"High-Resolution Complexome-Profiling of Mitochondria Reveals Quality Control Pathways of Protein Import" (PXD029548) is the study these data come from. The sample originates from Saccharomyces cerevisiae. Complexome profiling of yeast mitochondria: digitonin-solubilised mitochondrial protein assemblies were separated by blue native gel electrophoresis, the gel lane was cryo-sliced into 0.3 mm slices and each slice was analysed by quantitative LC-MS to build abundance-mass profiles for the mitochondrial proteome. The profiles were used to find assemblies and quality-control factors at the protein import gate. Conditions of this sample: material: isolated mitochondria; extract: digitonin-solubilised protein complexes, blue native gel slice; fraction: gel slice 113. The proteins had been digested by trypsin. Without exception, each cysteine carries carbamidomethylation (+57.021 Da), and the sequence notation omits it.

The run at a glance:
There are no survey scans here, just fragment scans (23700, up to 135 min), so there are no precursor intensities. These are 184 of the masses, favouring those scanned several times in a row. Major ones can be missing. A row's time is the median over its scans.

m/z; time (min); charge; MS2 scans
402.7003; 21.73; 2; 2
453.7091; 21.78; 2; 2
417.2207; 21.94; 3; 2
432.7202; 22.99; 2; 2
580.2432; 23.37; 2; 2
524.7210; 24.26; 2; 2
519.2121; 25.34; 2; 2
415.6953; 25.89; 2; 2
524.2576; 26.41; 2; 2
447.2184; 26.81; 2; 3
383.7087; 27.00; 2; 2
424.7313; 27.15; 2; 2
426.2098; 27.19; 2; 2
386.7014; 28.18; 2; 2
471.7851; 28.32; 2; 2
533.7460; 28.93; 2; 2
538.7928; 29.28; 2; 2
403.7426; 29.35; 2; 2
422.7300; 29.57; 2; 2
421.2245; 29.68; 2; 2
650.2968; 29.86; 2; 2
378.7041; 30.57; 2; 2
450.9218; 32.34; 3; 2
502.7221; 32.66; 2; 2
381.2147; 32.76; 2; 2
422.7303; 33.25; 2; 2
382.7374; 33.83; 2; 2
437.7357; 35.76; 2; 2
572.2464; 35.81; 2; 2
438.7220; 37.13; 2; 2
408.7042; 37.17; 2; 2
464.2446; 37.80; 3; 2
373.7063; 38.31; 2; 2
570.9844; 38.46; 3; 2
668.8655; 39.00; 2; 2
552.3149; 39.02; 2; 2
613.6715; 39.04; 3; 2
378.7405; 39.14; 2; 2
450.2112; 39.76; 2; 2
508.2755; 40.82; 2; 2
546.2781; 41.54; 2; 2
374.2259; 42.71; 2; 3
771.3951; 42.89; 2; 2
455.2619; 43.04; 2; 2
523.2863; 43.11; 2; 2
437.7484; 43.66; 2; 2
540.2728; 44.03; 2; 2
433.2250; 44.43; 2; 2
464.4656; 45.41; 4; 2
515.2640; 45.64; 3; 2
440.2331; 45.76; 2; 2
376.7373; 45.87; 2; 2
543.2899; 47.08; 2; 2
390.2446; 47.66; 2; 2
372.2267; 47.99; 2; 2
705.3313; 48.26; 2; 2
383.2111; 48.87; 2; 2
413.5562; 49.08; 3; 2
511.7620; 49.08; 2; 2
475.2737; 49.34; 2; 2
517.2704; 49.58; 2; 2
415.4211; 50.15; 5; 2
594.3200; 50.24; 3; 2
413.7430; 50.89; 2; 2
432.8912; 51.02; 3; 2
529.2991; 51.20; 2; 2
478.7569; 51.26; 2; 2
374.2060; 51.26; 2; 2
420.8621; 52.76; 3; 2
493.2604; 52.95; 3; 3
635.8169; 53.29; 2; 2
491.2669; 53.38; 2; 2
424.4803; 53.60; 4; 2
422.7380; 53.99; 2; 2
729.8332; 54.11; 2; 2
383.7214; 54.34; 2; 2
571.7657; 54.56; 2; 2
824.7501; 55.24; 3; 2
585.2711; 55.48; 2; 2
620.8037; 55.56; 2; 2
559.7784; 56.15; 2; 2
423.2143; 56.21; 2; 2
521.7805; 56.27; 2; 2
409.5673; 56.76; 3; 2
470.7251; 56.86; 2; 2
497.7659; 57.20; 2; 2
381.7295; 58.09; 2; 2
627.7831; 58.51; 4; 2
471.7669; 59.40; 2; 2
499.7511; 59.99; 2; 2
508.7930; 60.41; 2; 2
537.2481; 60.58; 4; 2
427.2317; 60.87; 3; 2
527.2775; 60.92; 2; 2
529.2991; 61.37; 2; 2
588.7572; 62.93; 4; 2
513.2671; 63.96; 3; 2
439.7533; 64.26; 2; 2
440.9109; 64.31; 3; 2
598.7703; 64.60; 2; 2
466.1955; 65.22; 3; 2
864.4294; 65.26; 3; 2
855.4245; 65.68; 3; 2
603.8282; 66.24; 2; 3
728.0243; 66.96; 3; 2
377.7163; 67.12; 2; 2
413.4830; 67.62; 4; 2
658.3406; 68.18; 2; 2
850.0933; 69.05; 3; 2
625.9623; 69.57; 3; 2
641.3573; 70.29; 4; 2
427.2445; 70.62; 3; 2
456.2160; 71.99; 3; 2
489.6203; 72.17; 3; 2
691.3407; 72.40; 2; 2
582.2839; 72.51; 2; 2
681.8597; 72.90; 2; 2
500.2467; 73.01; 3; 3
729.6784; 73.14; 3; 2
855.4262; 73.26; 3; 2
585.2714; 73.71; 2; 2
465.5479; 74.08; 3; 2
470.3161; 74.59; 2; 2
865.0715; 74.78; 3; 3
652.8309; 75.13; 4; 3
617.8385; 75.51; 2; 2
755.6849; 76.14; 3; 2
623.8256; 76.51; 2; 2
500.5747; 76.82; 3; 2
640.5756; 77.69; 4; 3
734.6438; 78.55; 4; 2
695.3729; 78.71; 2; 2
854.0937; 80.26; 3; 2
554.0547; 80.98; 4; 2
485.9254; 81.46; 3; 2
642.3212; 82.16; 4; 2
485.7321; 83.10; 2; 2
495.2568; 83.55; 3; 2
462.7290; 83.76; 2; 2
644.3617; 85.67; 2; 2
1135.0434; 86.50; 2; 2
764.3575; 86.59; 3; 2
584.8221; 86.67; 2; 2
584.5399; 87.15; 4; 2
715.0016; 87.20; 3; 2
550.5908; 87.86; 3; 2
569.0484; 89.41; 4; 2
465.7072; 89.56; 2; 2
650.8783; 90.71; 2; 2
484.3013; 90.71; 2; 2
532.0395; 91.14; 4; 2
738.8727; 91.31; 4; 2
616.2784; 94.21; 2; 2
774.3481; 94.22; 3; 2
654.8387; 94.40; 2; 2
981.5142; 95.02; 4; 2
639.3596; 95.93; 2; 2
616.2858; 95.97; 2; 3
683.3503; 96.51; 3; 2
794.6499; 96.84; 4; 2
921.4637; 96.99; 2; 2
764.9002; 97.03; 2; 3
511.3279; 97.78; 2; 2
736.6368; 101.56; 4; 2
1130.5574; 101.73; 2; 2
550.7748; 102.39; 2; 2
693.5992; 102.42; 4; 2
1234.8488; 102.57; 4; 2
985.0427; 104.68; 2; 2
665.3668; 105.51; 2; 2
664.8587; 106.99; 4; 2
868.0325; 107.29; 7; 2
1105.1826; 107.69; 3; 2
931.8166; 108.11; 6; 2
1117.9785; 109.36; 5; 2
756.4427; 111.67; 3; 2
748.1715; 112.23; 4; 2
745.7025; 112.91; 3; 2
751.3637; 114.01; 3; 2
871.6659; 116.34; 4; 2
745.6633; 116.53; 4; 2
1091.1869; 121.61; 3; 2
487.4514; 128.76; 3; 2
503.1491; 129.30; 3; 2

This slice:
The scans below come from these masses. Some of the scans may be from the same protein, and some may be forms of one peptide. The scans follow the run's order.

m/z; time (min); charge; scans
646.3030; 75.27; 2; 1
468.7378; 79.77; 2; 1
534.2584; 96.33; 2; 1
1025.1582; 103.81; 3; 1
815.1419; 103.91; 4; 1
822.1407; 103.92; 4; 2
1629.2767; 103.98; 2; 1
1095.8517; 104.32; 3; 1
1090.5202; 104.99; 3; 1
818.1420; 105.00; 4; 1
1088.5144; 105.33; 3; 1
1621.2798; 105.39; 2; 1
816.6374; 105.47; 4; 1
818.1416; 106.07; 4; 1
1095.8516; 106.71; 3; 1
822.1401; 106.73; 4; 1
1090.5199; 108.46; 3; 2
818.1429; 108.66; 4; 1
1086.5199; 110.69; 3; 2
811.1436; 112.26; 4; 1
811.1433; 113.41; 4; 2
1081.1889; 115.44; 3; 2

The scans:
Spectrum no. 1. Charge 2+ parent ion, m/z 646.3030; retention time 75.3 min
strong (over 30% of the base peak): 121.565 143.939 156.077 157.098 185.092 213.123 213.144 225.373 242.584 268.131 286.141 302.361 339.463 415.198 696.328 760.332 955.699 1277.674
Leading candidate: SPTFVGDLTM(+15.99)AH
Reliability: highly likely
Protein: Non-selective voltage-gated ion channel 1 (POR1, P04840)
Fragment ions:
156.077	y1
157.098	a2
185.092	b2
268.131	b3-H2O
286.141	b3
415.198	b4-H2O
696.328	y7-CH4SO
760.332	y7

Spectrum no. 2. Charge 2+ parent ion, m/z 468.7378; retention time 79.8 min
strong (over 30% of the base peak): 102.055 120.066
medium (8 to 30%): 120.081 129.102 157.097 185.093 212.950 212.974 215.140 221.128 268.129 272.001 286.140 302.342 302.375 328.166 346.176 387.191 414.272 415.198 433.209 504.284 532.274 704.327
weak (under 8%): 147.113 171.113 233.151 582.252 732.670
Leading candidate: SPTFVGDLT
Reliability: almost certain
Protein: Non-selective voltage-gated ion channel 1 (POR1, P04840)
Fragment ions:
102.055	y1-H2O
120.066	y1
120.081	imm. F
157.097	a2
185.093	b2
215.140	y2-H2O
233.151	y2
268.129	b3-H2O
286.140	b3
328.166	internal PTF-H2O
346.176	internal PTF
387.191	y4-H2O
415.198	b4-H2O
433.209	b4
504.284	a5
532.274	b5
704.327	b7

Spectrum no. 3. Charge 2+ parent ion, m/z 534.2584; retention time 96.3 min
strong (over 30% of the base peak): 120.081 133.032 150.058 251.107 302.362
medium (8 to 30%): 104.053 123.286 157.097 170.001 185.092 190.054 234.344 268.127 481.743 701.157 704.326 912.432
Compared with scan 2, this peptide measures about 131.04 Da heavier. The peaks in common include scan 2's b2 and b7. Shifted by that mass: scan 2's y1 to 251.107 (y2 here).
Leading candidate: SPTFVGDLTM
Reliability: highly likely
Protein: Non-selective voltage-gated ion channel 1 (POR1, P04840)
Fragment ions:
104.053	imm. M
120.081	imm. F
150.058	y1
157.097	a2
185.092	b2
251.107	y2
268.127	b3-H2O
704.326	b7

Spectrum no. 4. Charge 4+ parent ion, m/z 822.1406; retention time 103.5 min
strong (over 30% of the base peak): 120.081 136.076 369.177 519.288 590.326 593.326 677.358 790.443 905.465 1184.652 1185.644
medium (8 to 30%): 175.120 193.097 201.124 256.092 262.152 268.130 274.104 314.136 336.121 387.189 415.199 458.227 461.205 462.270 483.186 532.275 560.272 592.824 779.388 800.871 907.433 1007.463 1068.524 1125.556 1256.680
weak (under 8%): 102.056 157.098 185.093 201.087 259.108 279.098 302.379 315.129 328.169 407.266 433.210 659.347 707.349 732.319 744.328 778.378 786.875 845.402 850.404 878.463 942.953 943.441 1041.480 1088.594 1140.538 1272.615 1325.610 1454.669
Leading candidate: SPT(+27.99)FVGDLTM(+15.99)AHEGIVGGAEFGYDISAGSISR
Reliability: less likely
Competing matches: SPTFVGDLT(+27.99)M(+15.99)AHEGIVGGAEFGYDISAGSISR [less likely]; (+27.99)-SPTFVGDLTM(+15.99)AHEGIVGGAEFGYDISAGSISR [less likely]; S(+27.99)PTFVGDLTM(+15.99)AHEGIVGGAEFGYDISAGSISR [less likely]
Positional isomers that this scan does not fully resolve.
Protein: Non-selective voltage-gated ion channel 1 (POR1, P04840), if the peptide is right
Fragment ions under the best match:
102.056	imm. E
120.081	imm. F
136.076	imm. Y
157.098	a2
175.120	y1
185.093	b2
201.087	internal AE
201.124	internal IS
262.152	y2
279.098	internal YD
314.136	b3
315.129	internal GGAE
336.121	internal GYD
387.189	internal GDLT
433.210	a4
461.205	b4
462.270	y4
483.186	internal FGYD
519.288	y5
532.275	a5
560.272	b5
590.326	y6
659.347	y7-H2O
677.358	y7
732.319	b7
744.328	b14++
790.443	y8
800.871	b15++
845.402	b8
850.404	b16++
905.465	y9
907.433	b18++
942.953	b19++
1007.463	b20++
1068.524	y10
1125.556	y11
1272.615	y12
1454.669	y14-H2O

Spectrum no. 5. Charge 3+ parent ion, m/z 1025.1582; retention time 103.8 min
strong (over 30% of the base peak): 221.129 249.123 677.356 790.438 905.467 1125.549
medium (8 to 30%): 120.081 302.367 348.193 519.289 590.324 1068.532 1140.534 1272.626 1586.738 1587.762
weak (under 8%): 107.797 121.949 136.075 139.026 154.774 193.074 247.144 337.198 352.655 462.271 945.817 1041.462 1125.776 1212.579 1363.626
Leading candidate: TFVGDLTM(+15.99)AHEGIVGGAEFGYDISAGSISR
Reliability: highly likely
Protein: Non-selective voltage-gated ion channel 1 (POR1, P04840)
Fragment ions:
120.081	imm. F
136.075	imm. Y
221.129	a2
247.144	internal FV
249.123	b2
348.193	b3
462.271	y4
519.289	y5
590.324	y6
677.356	y7
790.438	y8
905.467	y9
1068.532	y10
1125.549	y11
1212.579	y24-NH3++
1272.626	y12
1363.626	y27++
1586.738	y16

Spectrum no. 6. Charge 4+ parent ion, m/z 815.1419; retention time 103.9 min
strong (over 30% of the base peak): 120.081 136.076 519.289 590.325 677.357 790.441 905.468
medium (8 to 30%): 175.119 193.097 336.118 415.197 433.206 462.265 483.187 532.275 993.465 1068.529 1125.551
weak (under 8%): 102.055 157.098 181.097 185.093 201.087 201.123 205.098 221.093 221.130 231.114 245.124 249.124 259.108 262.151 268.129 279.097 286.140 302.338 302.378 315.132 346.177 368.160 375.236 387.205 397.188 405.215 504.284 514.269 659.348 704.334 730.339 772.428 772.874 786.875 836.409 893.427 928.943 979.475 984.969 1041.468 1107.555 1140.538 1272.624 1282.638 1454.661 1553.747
Relative to scan 5, the neutral mass is about 184.09 Da heavier. Recurring here: scan 5's y5, y6, y7, y8, y9, y10, y11 and y12. Moved by the same mass: that scan's b2 to 433.206 (b4 here), b3 to 532.275 (b5 here).
Leading candidate: SPTFVGDLTM(+15.99)AHEGIVGGAEFGYDISAGSISR
Reliability: almost certain
Protein: Non-selective voltage-gated ion channel 1 (POR1, P04840)
Fragment ions:
102.055	imm. E
120.081	imm. F
136.076	imm. Y
157.098	a2
175.119	y1
185.093	b2
193.097	internal GY-CO
201.087	internal AE
201.123	internal IS
205.098	internal FG
221.093	internal GY
221.130	internal TF-CO
231.114	internal TF-H2O
245.124	y2-NH3
249.124	internal TF
262.151	y2
268.129	b3-H2O
279.097	internal YD
286.140	b3
315.132	internal GGAE
336.118	internal GYD
346.177	internal PTF
368.160	internal FGY
375.236	y3
387.205	y8-NH3++
405.215	a4
415.197	b4-H2O
433.206	b4
462.265	y4
483.187	internal FGYD
504.284	a5
514.269	b5-H2O
519.289	y5
532.275	b5
590.325	y6
659.348	y7-H2O
677.357	y7
704.334	b7
730.339	b14++
772.428	y8-H2O
786.875	b15++
790.441	y8
836.409	b16++
893.427	b18++
905.468	y9
928.943	b19++
993.465	b20++
1068.529	y10
1107.555	y11-H2O
1125.551	y11
1272.624	y12

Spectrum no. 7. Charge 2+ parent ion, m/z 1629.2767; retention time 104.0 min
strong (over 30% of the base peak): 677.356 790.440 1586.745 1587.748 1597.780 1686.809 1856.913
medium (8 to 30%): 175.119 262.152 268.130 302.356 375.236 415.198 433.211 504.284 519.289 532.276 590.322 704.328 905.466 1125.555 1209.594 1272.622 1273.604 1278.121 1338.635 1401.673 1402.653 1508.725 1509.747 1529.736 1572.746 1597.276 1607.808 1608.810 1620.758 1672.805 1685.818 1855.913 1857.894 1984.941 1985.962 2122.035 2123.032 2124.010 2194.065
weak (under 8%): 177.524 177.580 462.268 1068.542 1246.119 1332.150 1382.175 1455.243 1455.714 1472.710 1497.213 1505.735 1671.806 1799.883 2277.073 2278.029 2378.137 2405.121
The same neutral mass as scan 6, at another charge and at about the same time. The peaks in common include scan 6's y5, y6, y7, y8, y9, y10, y11 and y12.
Leading candidate: SPTFVGDLTM(+15.99)AHEGIVGGAEFGYDISAGSISR
Reliability: almost certain
Protein: Non-selective voltage-gated ion channel 1 (POR1, P04840)
Fragment ions:
175.119	y1
262.152	y2
268.130	b3-H2O
375.236	y3
415.198	b4-H2O
433.211	b4
462.268	y4
504.284	a5
519.289	y5
532.276	b5
590.322	y6
677.356	y7
704.328	b7
790.440	y8
905.466	y9
1068.542	y10
1125.555	y11
1209.594	b12-CH4SO
1272.622	y12
1273.604	b12
1338.635	b13-CH4SO
1401.673	y13
1402.653	b13
1472.710	y14
1529.736	y15
1572.746	b15
1586.745	y16
1587.748	y16 isotope
1597.276	precursor-CH4SO++
1607.808	b16-CH4SO
1608.810	b16-CH4SO isotope
1620.758	precursor-NH3++
1671.806	b16
1672.805	b16 isotope
1685.818	y17
1686.809	y17 isotope
1855.913	y19
1856.913	b19
1984.941	y20
1985.962	b20
2122.035	y21

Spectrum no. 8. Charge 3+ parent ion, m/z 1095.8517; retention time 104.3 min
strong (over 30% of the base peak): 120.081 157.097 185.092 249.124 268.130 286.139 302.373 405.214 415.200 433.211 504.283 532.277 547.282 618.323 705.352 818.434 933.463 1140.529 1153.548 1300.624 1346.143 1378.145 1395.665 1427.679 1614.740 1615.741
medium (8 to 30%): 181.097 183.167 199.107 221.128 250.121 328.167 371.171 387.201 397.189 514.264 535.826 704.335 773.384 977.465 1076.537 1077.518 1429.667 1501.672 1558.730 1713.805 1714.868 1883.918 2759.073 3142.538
Leading candidate: SPTFVGDLTM(+15.99)AHEGIVGGAEFGYDISAGS(+27.99)ISR
Reliability: about even
Competing matches: SPTFVGDLTM(+15.99)AHEGIVGGAEFGYDISAGSIS(+27.99)R [about even]
Positional isomers that this scan does not fully resolve.
Protein: Non-selective voltage-gated ion channel 1 (POR1, P04840)
Fragment ions under the best match:
120.081	imm. F
157.097	a2
181.097	internal PT-H2O
185.092	b2
199.107	internal PT
221.128	internal TF-CO
249.124	internal TF
268.130	b3-H2O
286.139	b3
405.214	a4
415.200	b4-H2O
433.211	b4
504.283	a5
514.264	b5-H2O
532.277	b5
547.282	y5
618.323	y6
704.335	b7
705.352	y7
818.434	y8
933.463	y9
1153.548	y11
1300.624	y12
1429.667	y13
1614.740	y16
1615.741	y16 isotope
1713.805	y17
1883.918	y19

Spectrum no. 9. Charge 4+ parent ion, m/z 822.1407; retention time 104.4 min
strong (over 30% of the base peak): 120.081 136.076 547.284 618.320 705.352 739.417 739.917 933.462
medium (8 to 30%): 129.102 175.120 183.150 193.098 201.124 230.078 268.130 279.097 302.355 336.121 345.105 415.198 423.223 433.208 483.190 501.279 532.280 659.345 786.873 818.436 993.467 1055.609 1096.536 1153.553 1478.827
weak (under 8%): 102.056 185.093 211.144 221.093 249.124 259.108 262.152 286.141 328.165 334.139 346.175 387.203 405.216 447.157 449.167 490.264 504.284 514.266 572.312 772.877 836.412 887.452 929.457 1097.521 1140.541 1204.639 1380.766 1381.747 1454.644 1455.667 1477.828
Against scan 7, the neutral mass is about 27.99 Da heavier. Recurring here: scan 7's b4, b5, y1 and y2. Moved by the same mass: scan 7's y4 to 490.264, y5 to 547.284, y6 to 618.320, y7 to 705.352, y8 to 818.436.
Leading candidate: SPTFVGDLTM(+15.99)AHEGIVGGAEFGYDISAGS(+27.99)ISR
Reliability: more likely than not
Competing matches: SPTFVGDLTM(+15.99)AHEGIVGGAEFGYDISAGSIS(+27.99)R [less likely]
Positional isomers that this scan does not fully resolve.
Protein: Non-selective voltage-gated ion channel 1 (POR1, P04840)
Fragment ions under the best match:
102.056	imm. E
120.081	imm. F
136.076	imm. Y
175.120	y1
185.093	b2
193.098	internal GY-CO
201.124	internal IS
221.093	internal GY
249.124	internal TF
262.152	y2
268.130	b3-H2O
279.097	internal YD
286.141	b3
328.165	internal PTF-H2O
334.139	internal EFG
336.121	internal GYD
346.175	internal PTF
405.216	a4
415.198	b4-H2O
433.208	b4
483.190	internal FGYD
490.264	y4
504.284	a5
514.266	b5-H2O
532.280	b5
547.284	y5
618.320	y6
705.352	y7
786.873	b15++
818.436	y8
836.412	b16++
933.462	y9
993.467	b20++
1096.536	y10
1153.553	y11

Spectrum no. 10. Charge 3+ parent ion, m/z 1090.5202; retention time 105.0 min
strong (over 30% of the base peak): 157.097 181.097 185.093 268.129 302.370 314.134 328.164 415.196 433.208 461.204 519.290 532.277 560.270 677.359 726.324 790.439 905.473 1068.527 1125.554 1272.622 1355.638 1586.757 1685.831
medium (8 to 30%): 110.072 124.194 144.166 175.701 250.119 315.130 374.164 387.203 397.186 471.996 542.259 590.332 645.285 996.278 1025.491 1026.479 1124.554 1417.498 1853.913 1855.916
Leading candidate: SPTFVGDLT(+27.99)MAHEGIVGGAEFGYDISAGSISR
Reliability: less likely
Competing matches: (+27.99)-SPTFVGDLTMAHEGIVGGAEFGYDISAGSISR [less likely]; SPT(+27.99)FVGDLTMAHEGIVGGAEFGYDISAGSISR [less likely]
Positional isomers that this scan does not fully resolve.
Protein: Non-selective voltage-gated ion channel 1 (POR1, P04840), if the peptide is right
Fragment ions under the best match:
110.072	imm. H
157.097	a2
185.093	b2
268.129	b3-H2O
315.130	internal GGAE
415.196	b4-H2O
433.208	b4
519.290	y5
532.277	b5
590.332	y6
677.359	y7
790.439	y8
905.473	y9
1068.527	y10
1125.554	y11
1272.622	y12
1586.757	y16
1685.831	y17
1855.916	y19

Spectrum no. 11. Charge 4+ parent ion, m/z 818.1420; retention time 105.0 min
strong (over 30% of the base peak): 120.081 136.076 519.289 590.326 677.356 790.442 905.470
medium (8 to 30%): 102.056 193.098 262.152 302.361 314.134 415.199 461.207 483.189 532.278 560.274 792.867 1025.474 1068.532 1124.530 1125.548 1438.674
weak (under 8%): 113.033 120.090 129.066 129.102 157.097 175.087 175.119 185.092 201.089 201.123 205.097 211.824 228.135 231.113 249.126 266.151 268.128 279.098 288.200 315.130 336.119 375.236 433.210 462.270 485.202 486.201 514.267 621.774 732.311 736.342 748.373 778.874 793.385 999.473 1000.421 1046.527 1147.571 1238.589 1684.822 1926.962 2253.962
Compared with scan 7, this peptide measures about 12.00 Da heavier. Shared peaks include scan 7's y4, y5, y6, y7, y8, y9, y10 and y11.
Leading candidate: SPTFVGDLT(+27.99)MAHEGIVGGAEFGYDISAGSISR
Reliability: about even
Protein: Non-selective voltage-gated ion channel 1 (POR1, P04840), if the peptide is right
Fragment ions:
102.056	imm. E
120.081	imm. F
129.066	internal GA
136.076	imm. Y
157.097	a2
175.119	y1
185.092	b2
201.089	internal AE
201.123	internal IS
205.097	internal FG
262.152	y2
268.128	b3-H2O
279.098	internal YD
315.130	internal GGAE
336.119	internal GYD
375.236	y3
415.199	b4-H2O
433.210	b4
462.270	y4
483.189	internal FGYD
514.267	b5-H2O
519.289	y5
532.278	b5
590.326	y6
677.356	y7
790.442	y8
792.867	b15++
905.470	y9
999.473	b20++
1068.532	y10
1125.548	y11

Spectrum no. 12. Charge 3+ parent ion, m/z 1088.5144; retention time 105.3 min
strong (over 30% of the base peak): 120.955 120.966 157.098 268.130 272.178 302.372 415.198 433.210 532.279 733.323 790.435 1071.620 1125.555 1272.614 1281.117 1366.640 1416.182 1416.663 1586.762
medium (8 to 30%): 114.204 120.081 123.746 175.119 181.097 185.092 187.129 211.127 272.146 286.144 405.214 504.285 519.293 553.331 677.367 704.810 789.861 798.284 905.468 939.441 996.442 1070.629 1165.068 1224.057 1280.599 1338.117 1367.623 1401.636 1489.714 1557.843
Against scan 7, the neutral mass is about 5.98 Da heavier. The peaks in common include scan 7's y1, y5, y7, y8, y9, y11, y12 and y16.
Leading candidate: SPTFVGDLTMAHEGIVGGAEFGYDISAGSISR plus a sodium ion in place of a proton (+21.982 Da), site not determined
Reliability: highly likely
Protein: Non-selective voltage-gated ion channel 1 (POR1, P04840)
Fragment ions:
120.081	imm. F
157.098	a2
175.119	y1
185.092	b2
268.130	b3-H2O
286.144	b3
405.214	a4
415.198	b4-H2O
433.210	b4
504.285	a5
519.293	y5
532.279	b5
677.367	y7
704.810	b13++
733.323	b14++
789.861	b15++
790.435	y8
905.468	y9
996.442	b20++
1125.555	y11
1224.057	y24++
1272.614	y12
1280.599	y25++
1338.117	y26++
1366.640	y27++
1401.636	b28++
1416.182	y28++
1489.714	y29++
1586.762	y16

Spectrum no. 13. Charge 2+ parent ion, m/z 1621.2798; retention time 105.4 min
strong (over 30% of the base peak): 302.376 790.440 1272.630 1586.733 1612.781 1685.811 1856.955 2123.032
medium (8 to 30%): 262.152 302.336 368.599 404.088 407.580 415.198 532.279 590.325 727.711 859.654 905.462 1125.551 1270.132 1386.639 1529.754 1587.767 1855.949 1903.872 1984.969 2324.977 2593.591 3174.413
Compared with scan 6, this peptide measures about 15.99 Da lighter. Recurring here: that scan's b5, y2, y6, y8, y9, y11 and y12.
Leading candidate: SPTFVGDLTMAHEGIVGGAEFGYDISAGSISR
Reliability: highly likely
Protein: Non-selective voltage-gated ion channel 1 (POR1, P04840)
Fragment ions:
262.152	y2
415.198	b4-H2O
532.279	b5
590.325	y6
790.440	y8
905.462	y9
1125.551	y11
1272.630	y12
1386.639	b13
1586.733	y16
1612.781	precursor-NH3++
1685.811	y17
1855.949	y19
1856.955	y19 isotope
1984.969	y20

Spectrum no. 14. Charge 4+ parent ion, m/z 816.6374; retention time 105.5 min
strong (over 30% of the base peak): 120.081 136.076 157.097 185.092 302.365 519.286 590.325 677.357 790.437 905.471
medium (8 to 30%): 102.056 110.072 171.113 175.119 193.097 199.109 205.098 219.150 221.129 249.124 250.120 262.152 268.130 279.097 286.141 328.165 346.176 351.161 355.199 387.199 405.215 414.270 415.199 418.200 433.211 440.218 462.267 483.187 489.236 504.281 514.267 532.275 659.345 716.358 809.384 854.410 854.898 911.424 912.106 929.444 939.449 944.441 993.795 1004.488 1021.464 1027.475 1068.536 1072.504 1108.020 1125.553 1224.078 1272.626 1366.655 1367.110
Same neutral mass as scan 12, at another charge and at about the same time. A modification may sit on another residue here, which would move the fragments between the two sites. Recurring here: scan 12's y5, y7, y8, y9, y11, y12, y24++ and y27++.
Leading candidate: SPTFVGDLTMAHEGIVGGAEFGYDISAGSISR plus a sodium ion in place of a proton (+21.982 Da), site not determined
Reliability: highly likely
Protein: Non-selective voltage-gated ion channel 1 (POR1, P04840)
Fragment ions:
102.056	imm. E
110.072	imm. H
120.081	imm. F
136.076	imm. Y
157.097	a2
171.113	internal GI
175.119	y1
185.092	b2
199.109	internal PT
205.098	internal FG
221.129	internal TF-CO
249.124	internal TF
262.152	y2
268.130	b3-H2O
279.097	internal YD
286.141	b3
328.165	internal PTF-H2O
346.176	internal PTF
405.215	a4
415.199	b4-H2O
433.211	b4
462.267	y4
483.187	internal FGYD
504.281	a5
514.267	b5-H2O
519.286	y5
532.275	b5
590.325	y6
659.345	y7-H2O
677.357	y7
790.437	y8
854.410	y17++
905.471	y9
911.424	y27+++
939.449	y19++
944.441	y28+++
1068.536	y10
1072.504	y21++
1108.020	y22++
1125.553	y11
1224.078	y24++
1272.626	y12
1366.655	y27++

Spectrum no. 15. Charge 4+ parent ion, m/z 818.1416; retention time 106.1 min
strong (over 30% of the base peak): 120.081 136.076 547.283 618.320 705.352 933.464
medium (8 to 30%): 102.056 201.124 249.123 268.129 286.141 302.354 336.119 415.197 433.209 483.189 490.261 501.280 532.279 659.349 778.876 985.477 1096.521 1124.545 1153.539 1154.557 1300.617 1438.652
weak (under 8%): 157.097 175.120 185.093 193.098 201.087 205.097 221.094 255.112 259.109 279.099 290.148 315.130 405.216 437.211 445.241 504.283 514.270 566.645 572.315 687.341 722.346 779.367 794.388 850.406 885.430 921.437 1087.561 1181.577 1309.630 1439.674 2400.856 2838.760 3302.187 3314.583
Relative to scan 13, this peptide measures about 27.99 Da heavier. Recurring here: that scan's b5. Moved by the same mass: scan 13's y2 to 290.148, y6 to 618.320, y9 to 933.464, y11 to 1153.539, y12 to 1300.617.
Leading candidate: SPTFVGDLTMAHEGIVGGAEFGYDISAGSIS(+27.99)R
Reliability: more likely than not
Competing matches: SPTFVGDLTMAHEGIVGGAEFGYDISAGS(+27.99)ISR [less likely]
Positional isomers that this scan does not fully resolve.
Protein: Non-selective voltage-gated ion channel 1 (POR1, P04840)
Fragment ions under the best match:
102.056	imm. E
120.081	imm. F
136.076	imm. Y
157.097	a2
175.120	y1
185.093	b2
193.098	internal GY-CO
201.087	internal AE
201.124	internal IS
205.097	internal FG
221.094	internal GY
249.123	internal TF
268.129	b3-H2O
279.099	internal YD
286.141	b3
290.148	y2
315.130	internal GGAE
336.119	internal GYD
405.216	a4
415.197	b4-H2O
433.209	b4
483.189	internal FGYD
490.261	y4
504.283	a5
514.270	b5-H2O
532.279	b5
547.283	y5
618.320	y6
687.341	y7-H2O
705.352	y7
722.346	b14++
778.876	b15++
779.367	y15++
885.430	b18++
933.464	y9
985.477	b20++
1096.521	y10
1153.539	y11
1300.617	y12

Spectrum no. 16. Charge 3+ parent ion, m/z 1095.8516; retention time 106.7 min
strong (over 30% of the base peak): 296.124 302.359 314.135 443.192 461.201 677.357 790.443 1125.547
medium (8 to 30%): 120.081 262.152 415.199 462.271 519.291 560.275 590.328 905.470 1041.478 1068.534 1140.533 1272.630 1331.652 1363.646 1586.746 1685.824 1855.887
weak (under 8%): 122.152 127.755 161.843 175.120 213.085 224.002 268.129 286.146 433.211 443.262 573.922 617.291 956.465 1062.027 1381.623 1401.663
Against scan 7, the neutral mass is about 27.99 Da heavier. Shared peaks include scan 7's y9, y10, y11, y12, y13, y16, y17 and y19. Shifted by that mass: that scan's b4 to 461.201, b5 to 560.275.
Leading candidate: (+27.99)-SPTFVGDLTM(+15.99)AHEGIVGGAEFGYDISAGSISR
Reliability: highly likely
Protein: Non-selective voltage-gated ion channel 1 (POR1, P04840)
Fragment ions:
120.081	imm. F
175.120	y1
213.085	b2
262.152	y2
296.124	b3-H2O
314.135	b3
433.211	a4
443.192	b4-H2O
461.201	b4
462.271	y4
519.291	y5
560.275	b5
590.328	y6
617.291	b6
677.357	y7
790.443	y8
905.470	y9
1068.534	y10
1125.547	y11
1272.630	y12
1331.652	y27-CH4SO++
1363.646	y27++
1401.663	y13
1586.746	y16
1685.824	y17
1855.887	y19

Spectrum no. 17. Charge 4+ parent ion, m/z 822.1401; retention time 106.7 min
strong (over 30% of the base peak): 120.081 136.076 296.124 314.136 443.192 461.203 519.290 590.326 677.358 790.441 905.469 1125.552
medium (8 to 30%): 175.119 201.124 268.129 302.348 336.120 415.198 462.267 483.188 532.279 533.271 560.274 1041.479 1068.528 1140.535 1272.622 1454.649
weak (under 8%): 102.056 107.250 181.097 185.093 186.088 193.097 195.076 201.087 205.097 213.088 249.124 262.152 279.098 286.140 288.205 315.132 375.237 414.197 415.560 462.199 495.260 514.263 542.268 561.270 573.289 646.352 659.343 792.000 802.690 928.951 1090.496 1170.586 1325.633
The same neutral mass as scan 16, at another charge and at about the same time. Recurring here: scan 16's y5, y6, y7, y8, y9, y10, y11 and y12.
Leading candidate: (+27.99)-SPTFVGDLTM(+15.99)AHEGIVGGAEFGYDISAGSISR
Reliability: highly likely
Protein: Non-selective voltage-gated ion channel 1 (POR1, P04840)
Fragment ions:
102.056	imm. E
120.081	imm. F
136.076	imm. Y
175.119	y1
185.093	a2
186.088	internal GGA
195.076	b2-H2O
201.087	internal AE
201.124	internal IS
205.097	internal FG
213.088	b2
249.124	internal TF
262.152	y2
279.098	internal YD
286.140	a3
296.124	b3-H2O
314.136	b3
315.132	internal GGAE
336.120	internal GYD
375.237	y3
443.192	b4-H2O
461.203	b4
462.267	y4
483.188	internal FGYD
519.290	y5
532.279	a5
542.268	b5-H2O
560.274	b5
590.326	y6
659.343	y7-H2O
677.358	y7
790.441	y8
905.469	y9
1068.528	y10
1125.552	y11
1272.622	y12

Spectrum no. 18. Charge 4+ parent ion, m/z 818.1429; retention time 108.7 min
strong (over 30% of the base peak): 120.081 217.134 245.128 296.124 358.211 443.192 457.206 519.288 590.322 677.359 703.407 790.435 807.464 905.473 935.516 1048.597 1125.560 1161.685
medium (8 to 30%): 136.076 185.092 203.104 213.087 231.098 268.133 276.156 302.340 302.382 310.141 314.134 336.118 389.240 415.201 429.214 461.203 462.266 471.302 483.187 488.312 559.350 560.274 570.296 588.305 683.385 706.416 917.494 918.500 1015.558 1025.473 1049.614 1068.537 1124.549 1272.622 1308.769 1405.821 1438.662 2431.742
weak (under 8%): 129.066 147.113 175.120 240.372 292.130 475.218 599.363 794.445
Leading candidate: (+27.99)-SPTFVGDLTMAHEGIVGGAEFGYDISAGSISR
Reliability: less likely
Competing matches: S(+27.99)PTFVGDLTMAHEGIVGGAEFGYDISAGSISR [less likely]
Positional isomers that this scan does not fully resolve.
Protein: Non-selective voltage-gated ion channel 1 (POR1, P04840), if the peptide is right
Fragment ions under the best match:
120.081	imm. F
129.066	internal GA
136.076	imm. Y
175.120	y1
185.092	a2
213.087	b2
245.128	y2-NH3
296.124	b3-H2O
314.134	b3
336.118	internal GYD
358.211	y3-NH3
443.192	b4-H2O
461.203	b4
462.266	y4
483.187	internal FGYD
519.288	y5
560.274	b5
590.322	y6
677.359	y7
790.435	y8
905.473	y9
1068.537	y10
1125.560	y11
1272.622	y12

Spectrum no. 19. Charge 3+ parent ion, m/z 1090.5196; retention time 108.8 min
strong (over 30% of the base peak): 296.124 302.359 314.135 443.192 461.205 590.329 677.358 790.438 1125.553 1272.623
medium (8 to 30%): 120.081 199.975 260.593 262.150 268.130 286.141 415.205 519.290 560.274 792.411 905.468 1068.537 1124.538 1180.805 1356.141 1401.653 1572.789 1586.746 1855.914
Leading candidate: (+27.99)-SPTFVGDLTMAHEGIVGGAEFGYDISAGSISR
Reliability: about even
Protein: Non-selective voltage-gated ion channel 1 (POR1, P04840), if the peptide is right
Fragment ions:
120.081	imm. F
262.150	y2
286.141	a3
296.124	b3-H2O
314.135	b3
443.192	b4-H2O
461.205	b4
519.290	y5
560.274	b5
590.329	y6
677.358	y7
790.438	y8
905.468	y9
1068.537	y10
1125.553	y11
1272.623	y12
1401.653	y13
1586.746	y16
1855.914	y19

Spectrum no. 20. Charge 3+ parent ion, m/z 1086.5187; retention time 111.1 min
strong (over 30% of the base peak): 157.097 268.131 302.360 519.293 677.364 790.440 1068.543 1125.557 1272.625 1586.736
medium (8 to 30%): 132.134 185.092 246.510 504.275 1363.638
The same neutral mass as scan 6, at another charge, but 7 min later. Recurring here: that scan's b2, y5, y7, y8, y10, y11 and y12.
Leading candidate: SPTFVGDLTM(+15.99)AHEGIVGGAEFGYDISAGSISR
Reliability: highly likely
Protein: Non-selective voltage-gated ion channel 1 (POR1, P04840)
Fragment ions:
157.097	a2
185.092	b2
268.131	b3-H2O
519.293	y5
677.364	y7
790.440	y8
1068.543	y10
1125.557	y11
1272.625	y12
1363.638	y27++
1586.736	y16

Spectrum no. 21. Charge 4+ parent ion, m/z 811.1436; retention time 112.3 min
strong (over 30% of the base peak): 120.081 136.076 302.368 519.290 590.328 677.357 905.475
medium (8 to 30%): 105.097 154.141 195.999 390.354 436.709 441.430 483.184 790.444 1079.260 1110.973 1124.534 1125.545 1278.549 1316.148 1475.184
Same neutral mass as scan 13, at another charge, but 7 min later. Recurring here: that scan's y6, y8, y9 and y11.
Leading candidate: SPTFVGDLTMAHEGIVGGAEFGYDISAGSISR
Reliability: about even
Protein: Non-selective voltage-gated ion channel 1 (POR1, P04840), if the peptide is right
Fragment ions:
120.081	imm. F
136.076	imm. Y
519.290	y5
590.328	y6
677.357	y7
790.444	y8
905.475	y9
1125.545	y11

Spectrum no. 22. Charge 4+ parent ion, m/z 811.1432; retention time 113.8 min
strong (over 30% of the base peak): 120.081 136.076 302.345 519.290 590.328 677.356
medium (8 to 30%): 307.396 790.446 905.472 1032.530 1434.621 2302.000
The same neutral mass as scan 13, at another charge, but 8 min later. Recurring here: scan 13's y6, y8 and y9.
Leading candidate: SPTFVGDLTMAHEGIVGGAEFGYDISAGSISR
Reliability: about even
Protein: Non-selective voltage-gated ion channel 1 (POR1, P04840), if the peptide is right
Fragment ions:
120.081	imm. F
136.076	imm. Y
519.290	y5
590.328	y6
677.356	y7
790.446	y8
905.472	y9

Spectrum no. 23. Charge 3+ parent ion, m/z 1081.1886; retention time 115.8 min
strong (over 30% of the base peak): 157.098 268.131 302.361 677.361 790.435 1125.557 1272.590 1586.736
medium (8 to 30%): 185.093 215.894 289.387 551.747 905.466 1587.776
Same neutral mass as scan 13, at another charge, but 10 min later. The peaks in common include that scan's y8, y9, y11 and y16.
Leading candidate: SPTFVGDLTMAHEGIVGGAEFGYDISAGSISR
Reliability: about even
Protein: Non-selective voltage-gated ion channel 1 (POR1, P04840), if the peptide is right
Fragment ions:
157.098	a2
185.093	b2
268.131	b3-H2O
677.361	y7
790.435	y8
905.466	y9
1125.557	y11
1586.736	y16

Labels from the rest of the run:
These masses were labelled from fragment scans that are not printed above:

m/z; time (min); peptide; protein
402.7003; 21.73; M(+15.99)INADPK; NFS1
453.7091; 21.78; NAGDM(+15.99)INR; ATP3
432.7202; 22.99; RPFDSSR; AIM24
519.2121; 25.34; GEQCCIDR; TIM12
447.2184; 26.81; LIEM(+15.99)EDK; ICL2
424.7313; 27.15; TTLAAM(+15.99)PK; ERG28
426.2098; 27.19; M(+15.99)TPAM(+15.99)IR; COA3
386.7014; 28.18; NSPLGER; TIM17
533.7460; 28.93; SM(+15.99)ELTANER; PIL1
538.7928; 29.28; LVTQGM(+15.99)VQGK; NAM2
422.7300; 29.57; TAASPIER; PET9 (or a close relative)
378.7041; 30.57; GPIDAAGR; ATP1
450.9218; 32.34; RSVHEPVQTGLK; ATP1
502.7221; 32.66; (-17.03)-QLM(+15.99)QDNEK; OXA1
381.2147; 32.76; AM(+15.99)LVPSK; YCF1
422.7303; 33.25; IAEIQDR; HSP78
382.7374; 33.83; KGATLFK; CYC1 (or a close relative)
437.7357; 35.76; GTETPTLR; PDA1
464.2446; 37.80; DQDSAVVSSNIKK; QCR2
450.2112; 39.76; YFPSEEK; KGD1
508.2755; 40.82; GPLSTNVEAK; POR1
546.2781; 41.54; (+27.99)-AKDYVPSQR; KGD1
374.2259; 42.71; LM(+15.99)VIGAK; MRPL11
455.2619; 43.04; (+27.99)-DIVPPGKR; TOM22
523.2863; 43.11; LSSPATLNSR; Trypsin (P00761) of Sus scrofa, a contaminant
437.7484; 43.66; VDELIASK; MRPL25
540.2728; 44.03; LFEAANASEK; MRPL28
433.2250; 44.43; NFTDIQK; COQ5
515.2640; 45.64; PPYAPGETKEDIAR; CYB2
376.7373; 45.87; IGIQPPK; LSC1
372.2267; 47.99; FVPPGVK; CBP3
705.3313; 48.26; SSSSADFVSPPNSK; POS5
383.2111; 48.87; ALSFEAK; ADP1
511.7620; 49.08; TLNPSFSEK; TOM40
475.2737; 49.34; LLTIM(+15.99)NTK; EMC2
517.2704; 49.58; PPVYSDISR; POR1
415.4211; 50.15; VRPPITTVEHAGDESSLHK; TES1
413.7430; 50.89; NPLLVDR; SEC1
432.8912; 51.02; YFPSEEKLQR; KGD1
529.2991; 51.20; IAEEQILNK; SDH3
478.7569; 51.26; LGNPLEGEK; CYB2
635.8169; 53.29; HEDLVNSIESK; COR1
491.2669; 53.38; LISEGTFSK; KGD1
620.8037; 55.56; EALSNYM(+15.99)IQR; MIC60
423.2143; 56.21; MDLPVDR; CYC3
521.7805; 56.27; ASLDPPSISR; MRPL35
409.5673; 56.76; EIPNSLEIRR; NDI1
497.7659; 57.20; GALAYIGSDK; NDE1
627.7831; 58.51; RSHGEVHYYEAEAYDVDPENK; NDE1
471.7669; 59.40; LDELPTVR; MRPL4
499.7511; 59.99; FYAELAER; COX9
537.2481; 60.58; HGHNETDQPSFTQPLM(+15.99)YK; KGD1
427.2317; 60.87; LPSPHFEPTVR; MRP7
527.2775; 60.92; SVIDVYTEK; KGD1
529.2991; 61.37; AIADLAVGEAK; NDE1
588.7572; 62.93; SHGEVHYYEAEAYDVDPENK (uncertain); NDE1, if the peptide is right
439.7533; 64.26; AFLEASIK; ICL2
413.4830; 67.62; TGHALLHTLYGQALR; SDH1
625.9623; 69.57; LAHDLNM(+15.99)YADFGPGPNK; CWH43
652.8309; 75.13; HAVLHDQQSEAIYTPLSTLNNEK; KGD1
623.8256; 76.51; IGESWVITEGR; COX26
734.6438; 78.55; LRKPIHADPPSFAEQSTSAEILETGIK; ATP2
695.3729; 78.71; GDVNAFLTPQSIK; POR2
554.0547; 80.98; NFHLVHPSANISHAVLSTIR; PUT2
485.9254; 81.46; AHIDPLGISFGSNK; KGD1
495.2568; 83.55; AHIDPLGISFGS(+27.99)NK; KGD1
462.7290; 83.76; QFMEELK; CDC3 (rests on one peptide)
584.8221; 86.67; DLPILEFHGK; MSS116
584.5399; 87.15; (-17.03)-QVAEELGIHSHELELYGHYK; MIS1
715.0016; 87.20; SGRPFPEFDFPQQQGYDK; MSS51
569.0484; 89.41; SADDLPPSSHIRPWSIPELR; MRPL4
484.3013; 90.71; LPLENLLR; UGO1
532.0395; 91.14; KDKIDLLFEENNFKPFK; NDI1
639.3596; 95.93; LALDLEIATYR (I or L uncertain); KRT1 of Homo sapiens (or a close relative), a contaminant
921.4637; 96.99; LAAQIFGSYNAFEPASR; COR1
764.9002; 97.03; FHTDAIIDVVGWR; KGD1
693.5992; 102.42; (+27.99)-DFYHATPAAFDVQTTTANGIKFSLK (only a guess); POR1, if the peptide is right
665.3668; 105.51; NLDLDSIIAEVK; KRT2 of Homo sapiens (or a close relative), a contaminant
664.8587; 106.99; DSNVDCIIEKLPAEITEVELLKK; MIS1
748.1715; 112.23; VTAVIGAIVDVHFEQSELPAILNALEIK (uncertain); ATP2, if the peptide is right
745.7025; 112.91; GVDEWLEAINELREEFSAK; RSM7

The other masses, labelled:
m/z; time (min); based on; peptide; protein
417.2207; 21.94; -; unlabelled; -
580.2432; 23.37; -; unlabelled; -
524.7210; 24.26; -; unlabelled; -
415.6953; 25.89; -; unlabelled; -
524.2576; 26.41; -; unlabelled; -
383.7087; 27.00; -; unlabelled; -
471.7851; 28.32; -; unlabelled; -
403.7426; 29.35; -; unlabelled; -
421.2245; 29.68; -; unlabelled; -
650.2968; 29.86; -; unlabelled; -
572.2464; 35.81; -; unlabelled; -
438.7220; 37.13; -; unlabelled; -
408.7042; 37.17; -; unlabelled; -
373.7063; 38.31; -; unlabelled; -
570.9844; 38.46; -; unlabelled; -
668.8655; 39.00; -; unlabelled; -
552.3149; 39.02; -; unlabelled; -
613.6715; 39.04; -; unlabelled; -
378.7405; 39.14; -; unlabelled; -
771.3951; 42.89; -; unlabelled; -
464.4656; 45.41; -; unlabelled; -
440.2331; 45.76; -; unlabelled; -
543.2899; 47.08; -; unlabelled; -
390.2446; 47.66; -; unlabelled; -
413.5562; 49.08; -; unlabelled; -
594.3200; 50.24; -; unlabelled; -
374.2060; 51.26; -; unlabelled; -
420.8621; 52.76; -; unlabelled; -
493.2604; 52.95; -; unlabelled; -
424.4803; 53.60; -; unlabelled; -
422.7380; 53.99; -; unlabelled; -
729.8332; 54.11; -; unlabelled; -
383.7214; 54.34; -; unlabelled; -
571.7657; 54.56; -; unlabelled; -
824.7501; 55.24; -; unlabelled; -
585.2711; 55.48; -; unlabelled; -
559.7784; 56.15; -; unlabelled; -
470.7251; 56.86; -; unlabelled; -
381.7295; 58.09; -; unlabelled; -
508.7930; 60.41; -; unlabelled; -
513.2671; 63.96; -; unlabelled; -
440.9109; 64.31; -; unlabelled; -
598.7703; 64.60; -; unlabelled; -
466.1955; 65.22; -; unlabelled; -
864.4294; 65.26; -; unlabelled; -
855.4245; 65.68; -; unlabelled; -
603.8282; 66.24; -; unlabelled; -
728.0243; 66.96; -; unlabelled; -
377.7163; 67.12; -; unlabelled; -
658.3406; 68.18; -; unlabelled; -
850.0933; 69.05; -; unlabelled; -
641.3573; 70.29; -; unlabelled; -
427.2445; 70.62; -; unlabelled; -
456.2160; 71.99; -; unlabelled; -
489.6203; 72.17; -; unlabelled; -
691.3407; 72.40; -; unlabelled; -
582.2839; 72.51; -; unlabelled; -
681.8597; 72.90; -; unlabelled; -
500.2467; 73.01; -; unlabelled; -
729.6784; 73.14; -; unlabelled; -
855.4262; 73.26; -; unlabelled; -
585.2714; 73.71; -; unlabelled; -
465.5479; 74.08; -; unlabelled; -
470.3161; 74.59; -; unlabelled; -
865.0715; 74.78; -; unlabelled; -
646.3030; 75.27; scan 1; SPTFVGDLTM(+15.99)AH; POR1
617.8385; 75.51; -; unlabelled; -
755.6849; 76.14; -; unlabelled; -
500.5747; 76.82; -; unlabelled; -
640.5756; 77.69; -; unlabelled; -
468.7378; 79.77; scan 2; SPTFVGDLT; POR1
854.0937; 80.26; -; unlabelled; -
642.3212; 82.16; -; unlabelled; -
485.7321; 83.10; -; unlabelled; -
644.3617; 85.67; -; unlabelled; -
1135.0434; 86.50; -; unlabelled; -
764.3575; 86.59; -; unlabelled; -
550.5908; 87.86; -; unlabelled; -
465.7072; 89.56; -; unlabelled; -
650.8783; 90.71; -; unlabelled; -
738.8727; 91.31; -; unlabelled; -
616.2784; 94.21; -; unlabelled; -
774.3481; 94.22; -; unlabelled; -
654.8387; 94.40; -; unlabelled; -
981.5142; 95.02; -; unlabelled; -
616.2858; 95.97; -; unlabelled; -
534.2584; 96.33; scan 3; SPTFVGDLTM; POR1
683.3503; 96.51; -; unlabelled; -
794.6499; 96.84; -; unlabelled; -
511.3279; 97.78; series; likely an ethoxylated polymer, one of a series with steps of C2H4O; -
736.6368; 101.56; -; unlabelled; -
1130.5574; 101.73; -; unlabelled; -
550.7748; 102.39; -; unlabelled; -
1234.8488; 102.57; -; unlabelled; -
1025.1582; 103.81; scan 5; TFVGDLTM(+15.99)AHEGIVGGAEFGYDISAGSISR; POR1
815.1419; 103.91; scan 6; SPTFVGDLTM(+15.99)AHEGIVGGAEFGYDISAGSISR; POR1
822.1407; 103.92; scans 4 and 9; SPTFVGDLTM(+15.99)AHEGIVGGAEFGYDISAGS(+27.99)ISR (site uncertain); POR1
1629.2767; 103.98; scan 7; SPTFVGDLTM(+15.99)AHEGIVGGAEFGYDISAGSISR; POR1
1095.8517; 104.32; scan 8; SPTFVGDLTM(+15.99)AHEGIVGGAEFGYDISAGS(+27.99)ISR (site uncertain); POR1
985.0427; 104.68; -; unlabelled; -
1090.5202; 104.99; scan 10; SPTFVGDLT(+27.99)MAHEGIVGGAEFGYDISAGSISR (only a guess); POR1, if the peptide is right
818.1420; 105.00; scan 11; SPTFVGDLT(+27.99)MAHEGIVGGAEFGYDISAGSISR (uncertain); POR1, if the peptide is right
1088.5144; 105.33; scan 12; SPTFVGDLTMAHEGIVGGAEFGYDISAGSISR plus a sodium ion in place of a proton (+21.982 Da), site not determined; POR1
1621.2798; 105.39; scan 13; SPTFVGDLTMAHEGIVGGAEFGYDISAGSISR; POR1
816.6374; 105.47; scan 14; SPTFVGDLTMAHEGIVGGAEFGYDISAGSISR with a sodium ion in place of a proton (+21.982 Da); the site is not settled; POR1
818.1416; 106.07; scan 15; SPTFVGDLTMAHEGIVGGAEFGYDISAGSIS(+27.99)R (site uncertain); POR1
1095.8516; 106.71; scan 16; (+27.99)-SPTFVGDLTM(+15.99)AHEGIVGGAEFGYDISAGSISR; POR1
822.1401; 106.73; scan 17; (+27.99)-SPTFVGDLTM(+15.99)AHEGIVGGAEFGYDISAGSISR; POR1
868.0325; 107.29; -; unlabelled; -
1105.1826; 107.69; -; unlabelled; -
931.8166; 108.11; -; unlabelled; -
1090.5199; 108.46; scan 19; (+27.99)-SPTFVGDLTMAHEGIVGGAEFGYDISAGSISR (only a guess); POR1, if the peptide is right
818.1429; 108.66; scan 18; (+27.99)-SPTFVGDLTMAHEGIVGGAEFGYDISAGSISR (only a guess); POR1, if the peptide is right
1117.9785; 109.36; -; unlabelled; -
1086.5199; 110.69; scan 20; SPTFVGDLTM(+15.99)AHEGIVGGAEFGYDISAGSISR; POR1
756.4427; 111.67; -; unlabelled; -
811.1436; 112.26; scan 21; SPTFVGDLTMAHEGIVGGAEFGYDISAGSISR (uncertain); POR1, if the peptide is right
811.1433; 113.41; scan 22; SPTFVGDLTMAHEGIVGGAEFGYDISAGSISR (uncertain); POR1, if the peptide is right
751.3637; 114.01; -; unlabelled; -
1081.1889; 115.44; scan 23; SPTFVGDLTMAHEGIVGGAEFGYDISAGSISR (uncertain); POR1, if the peptide is right
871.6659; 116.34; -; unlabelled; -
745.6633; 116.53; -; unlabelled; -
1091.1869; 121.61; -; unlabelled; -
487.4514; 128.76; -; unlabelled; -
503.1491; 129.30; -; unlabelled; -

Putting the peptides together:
- Scans 1, 2, 3, 5, 6, 7, 8, 9, 12, 13, 14, 15, 16, 17 and 20: 5 peptides of Non-selective voltage-gated ion channel 1 (POR1, P04840). These scans cover residues 133-164 of its 283 residues. Scans 4, 10, 11, 18, 19, 21, 22 and 23 may belong here too.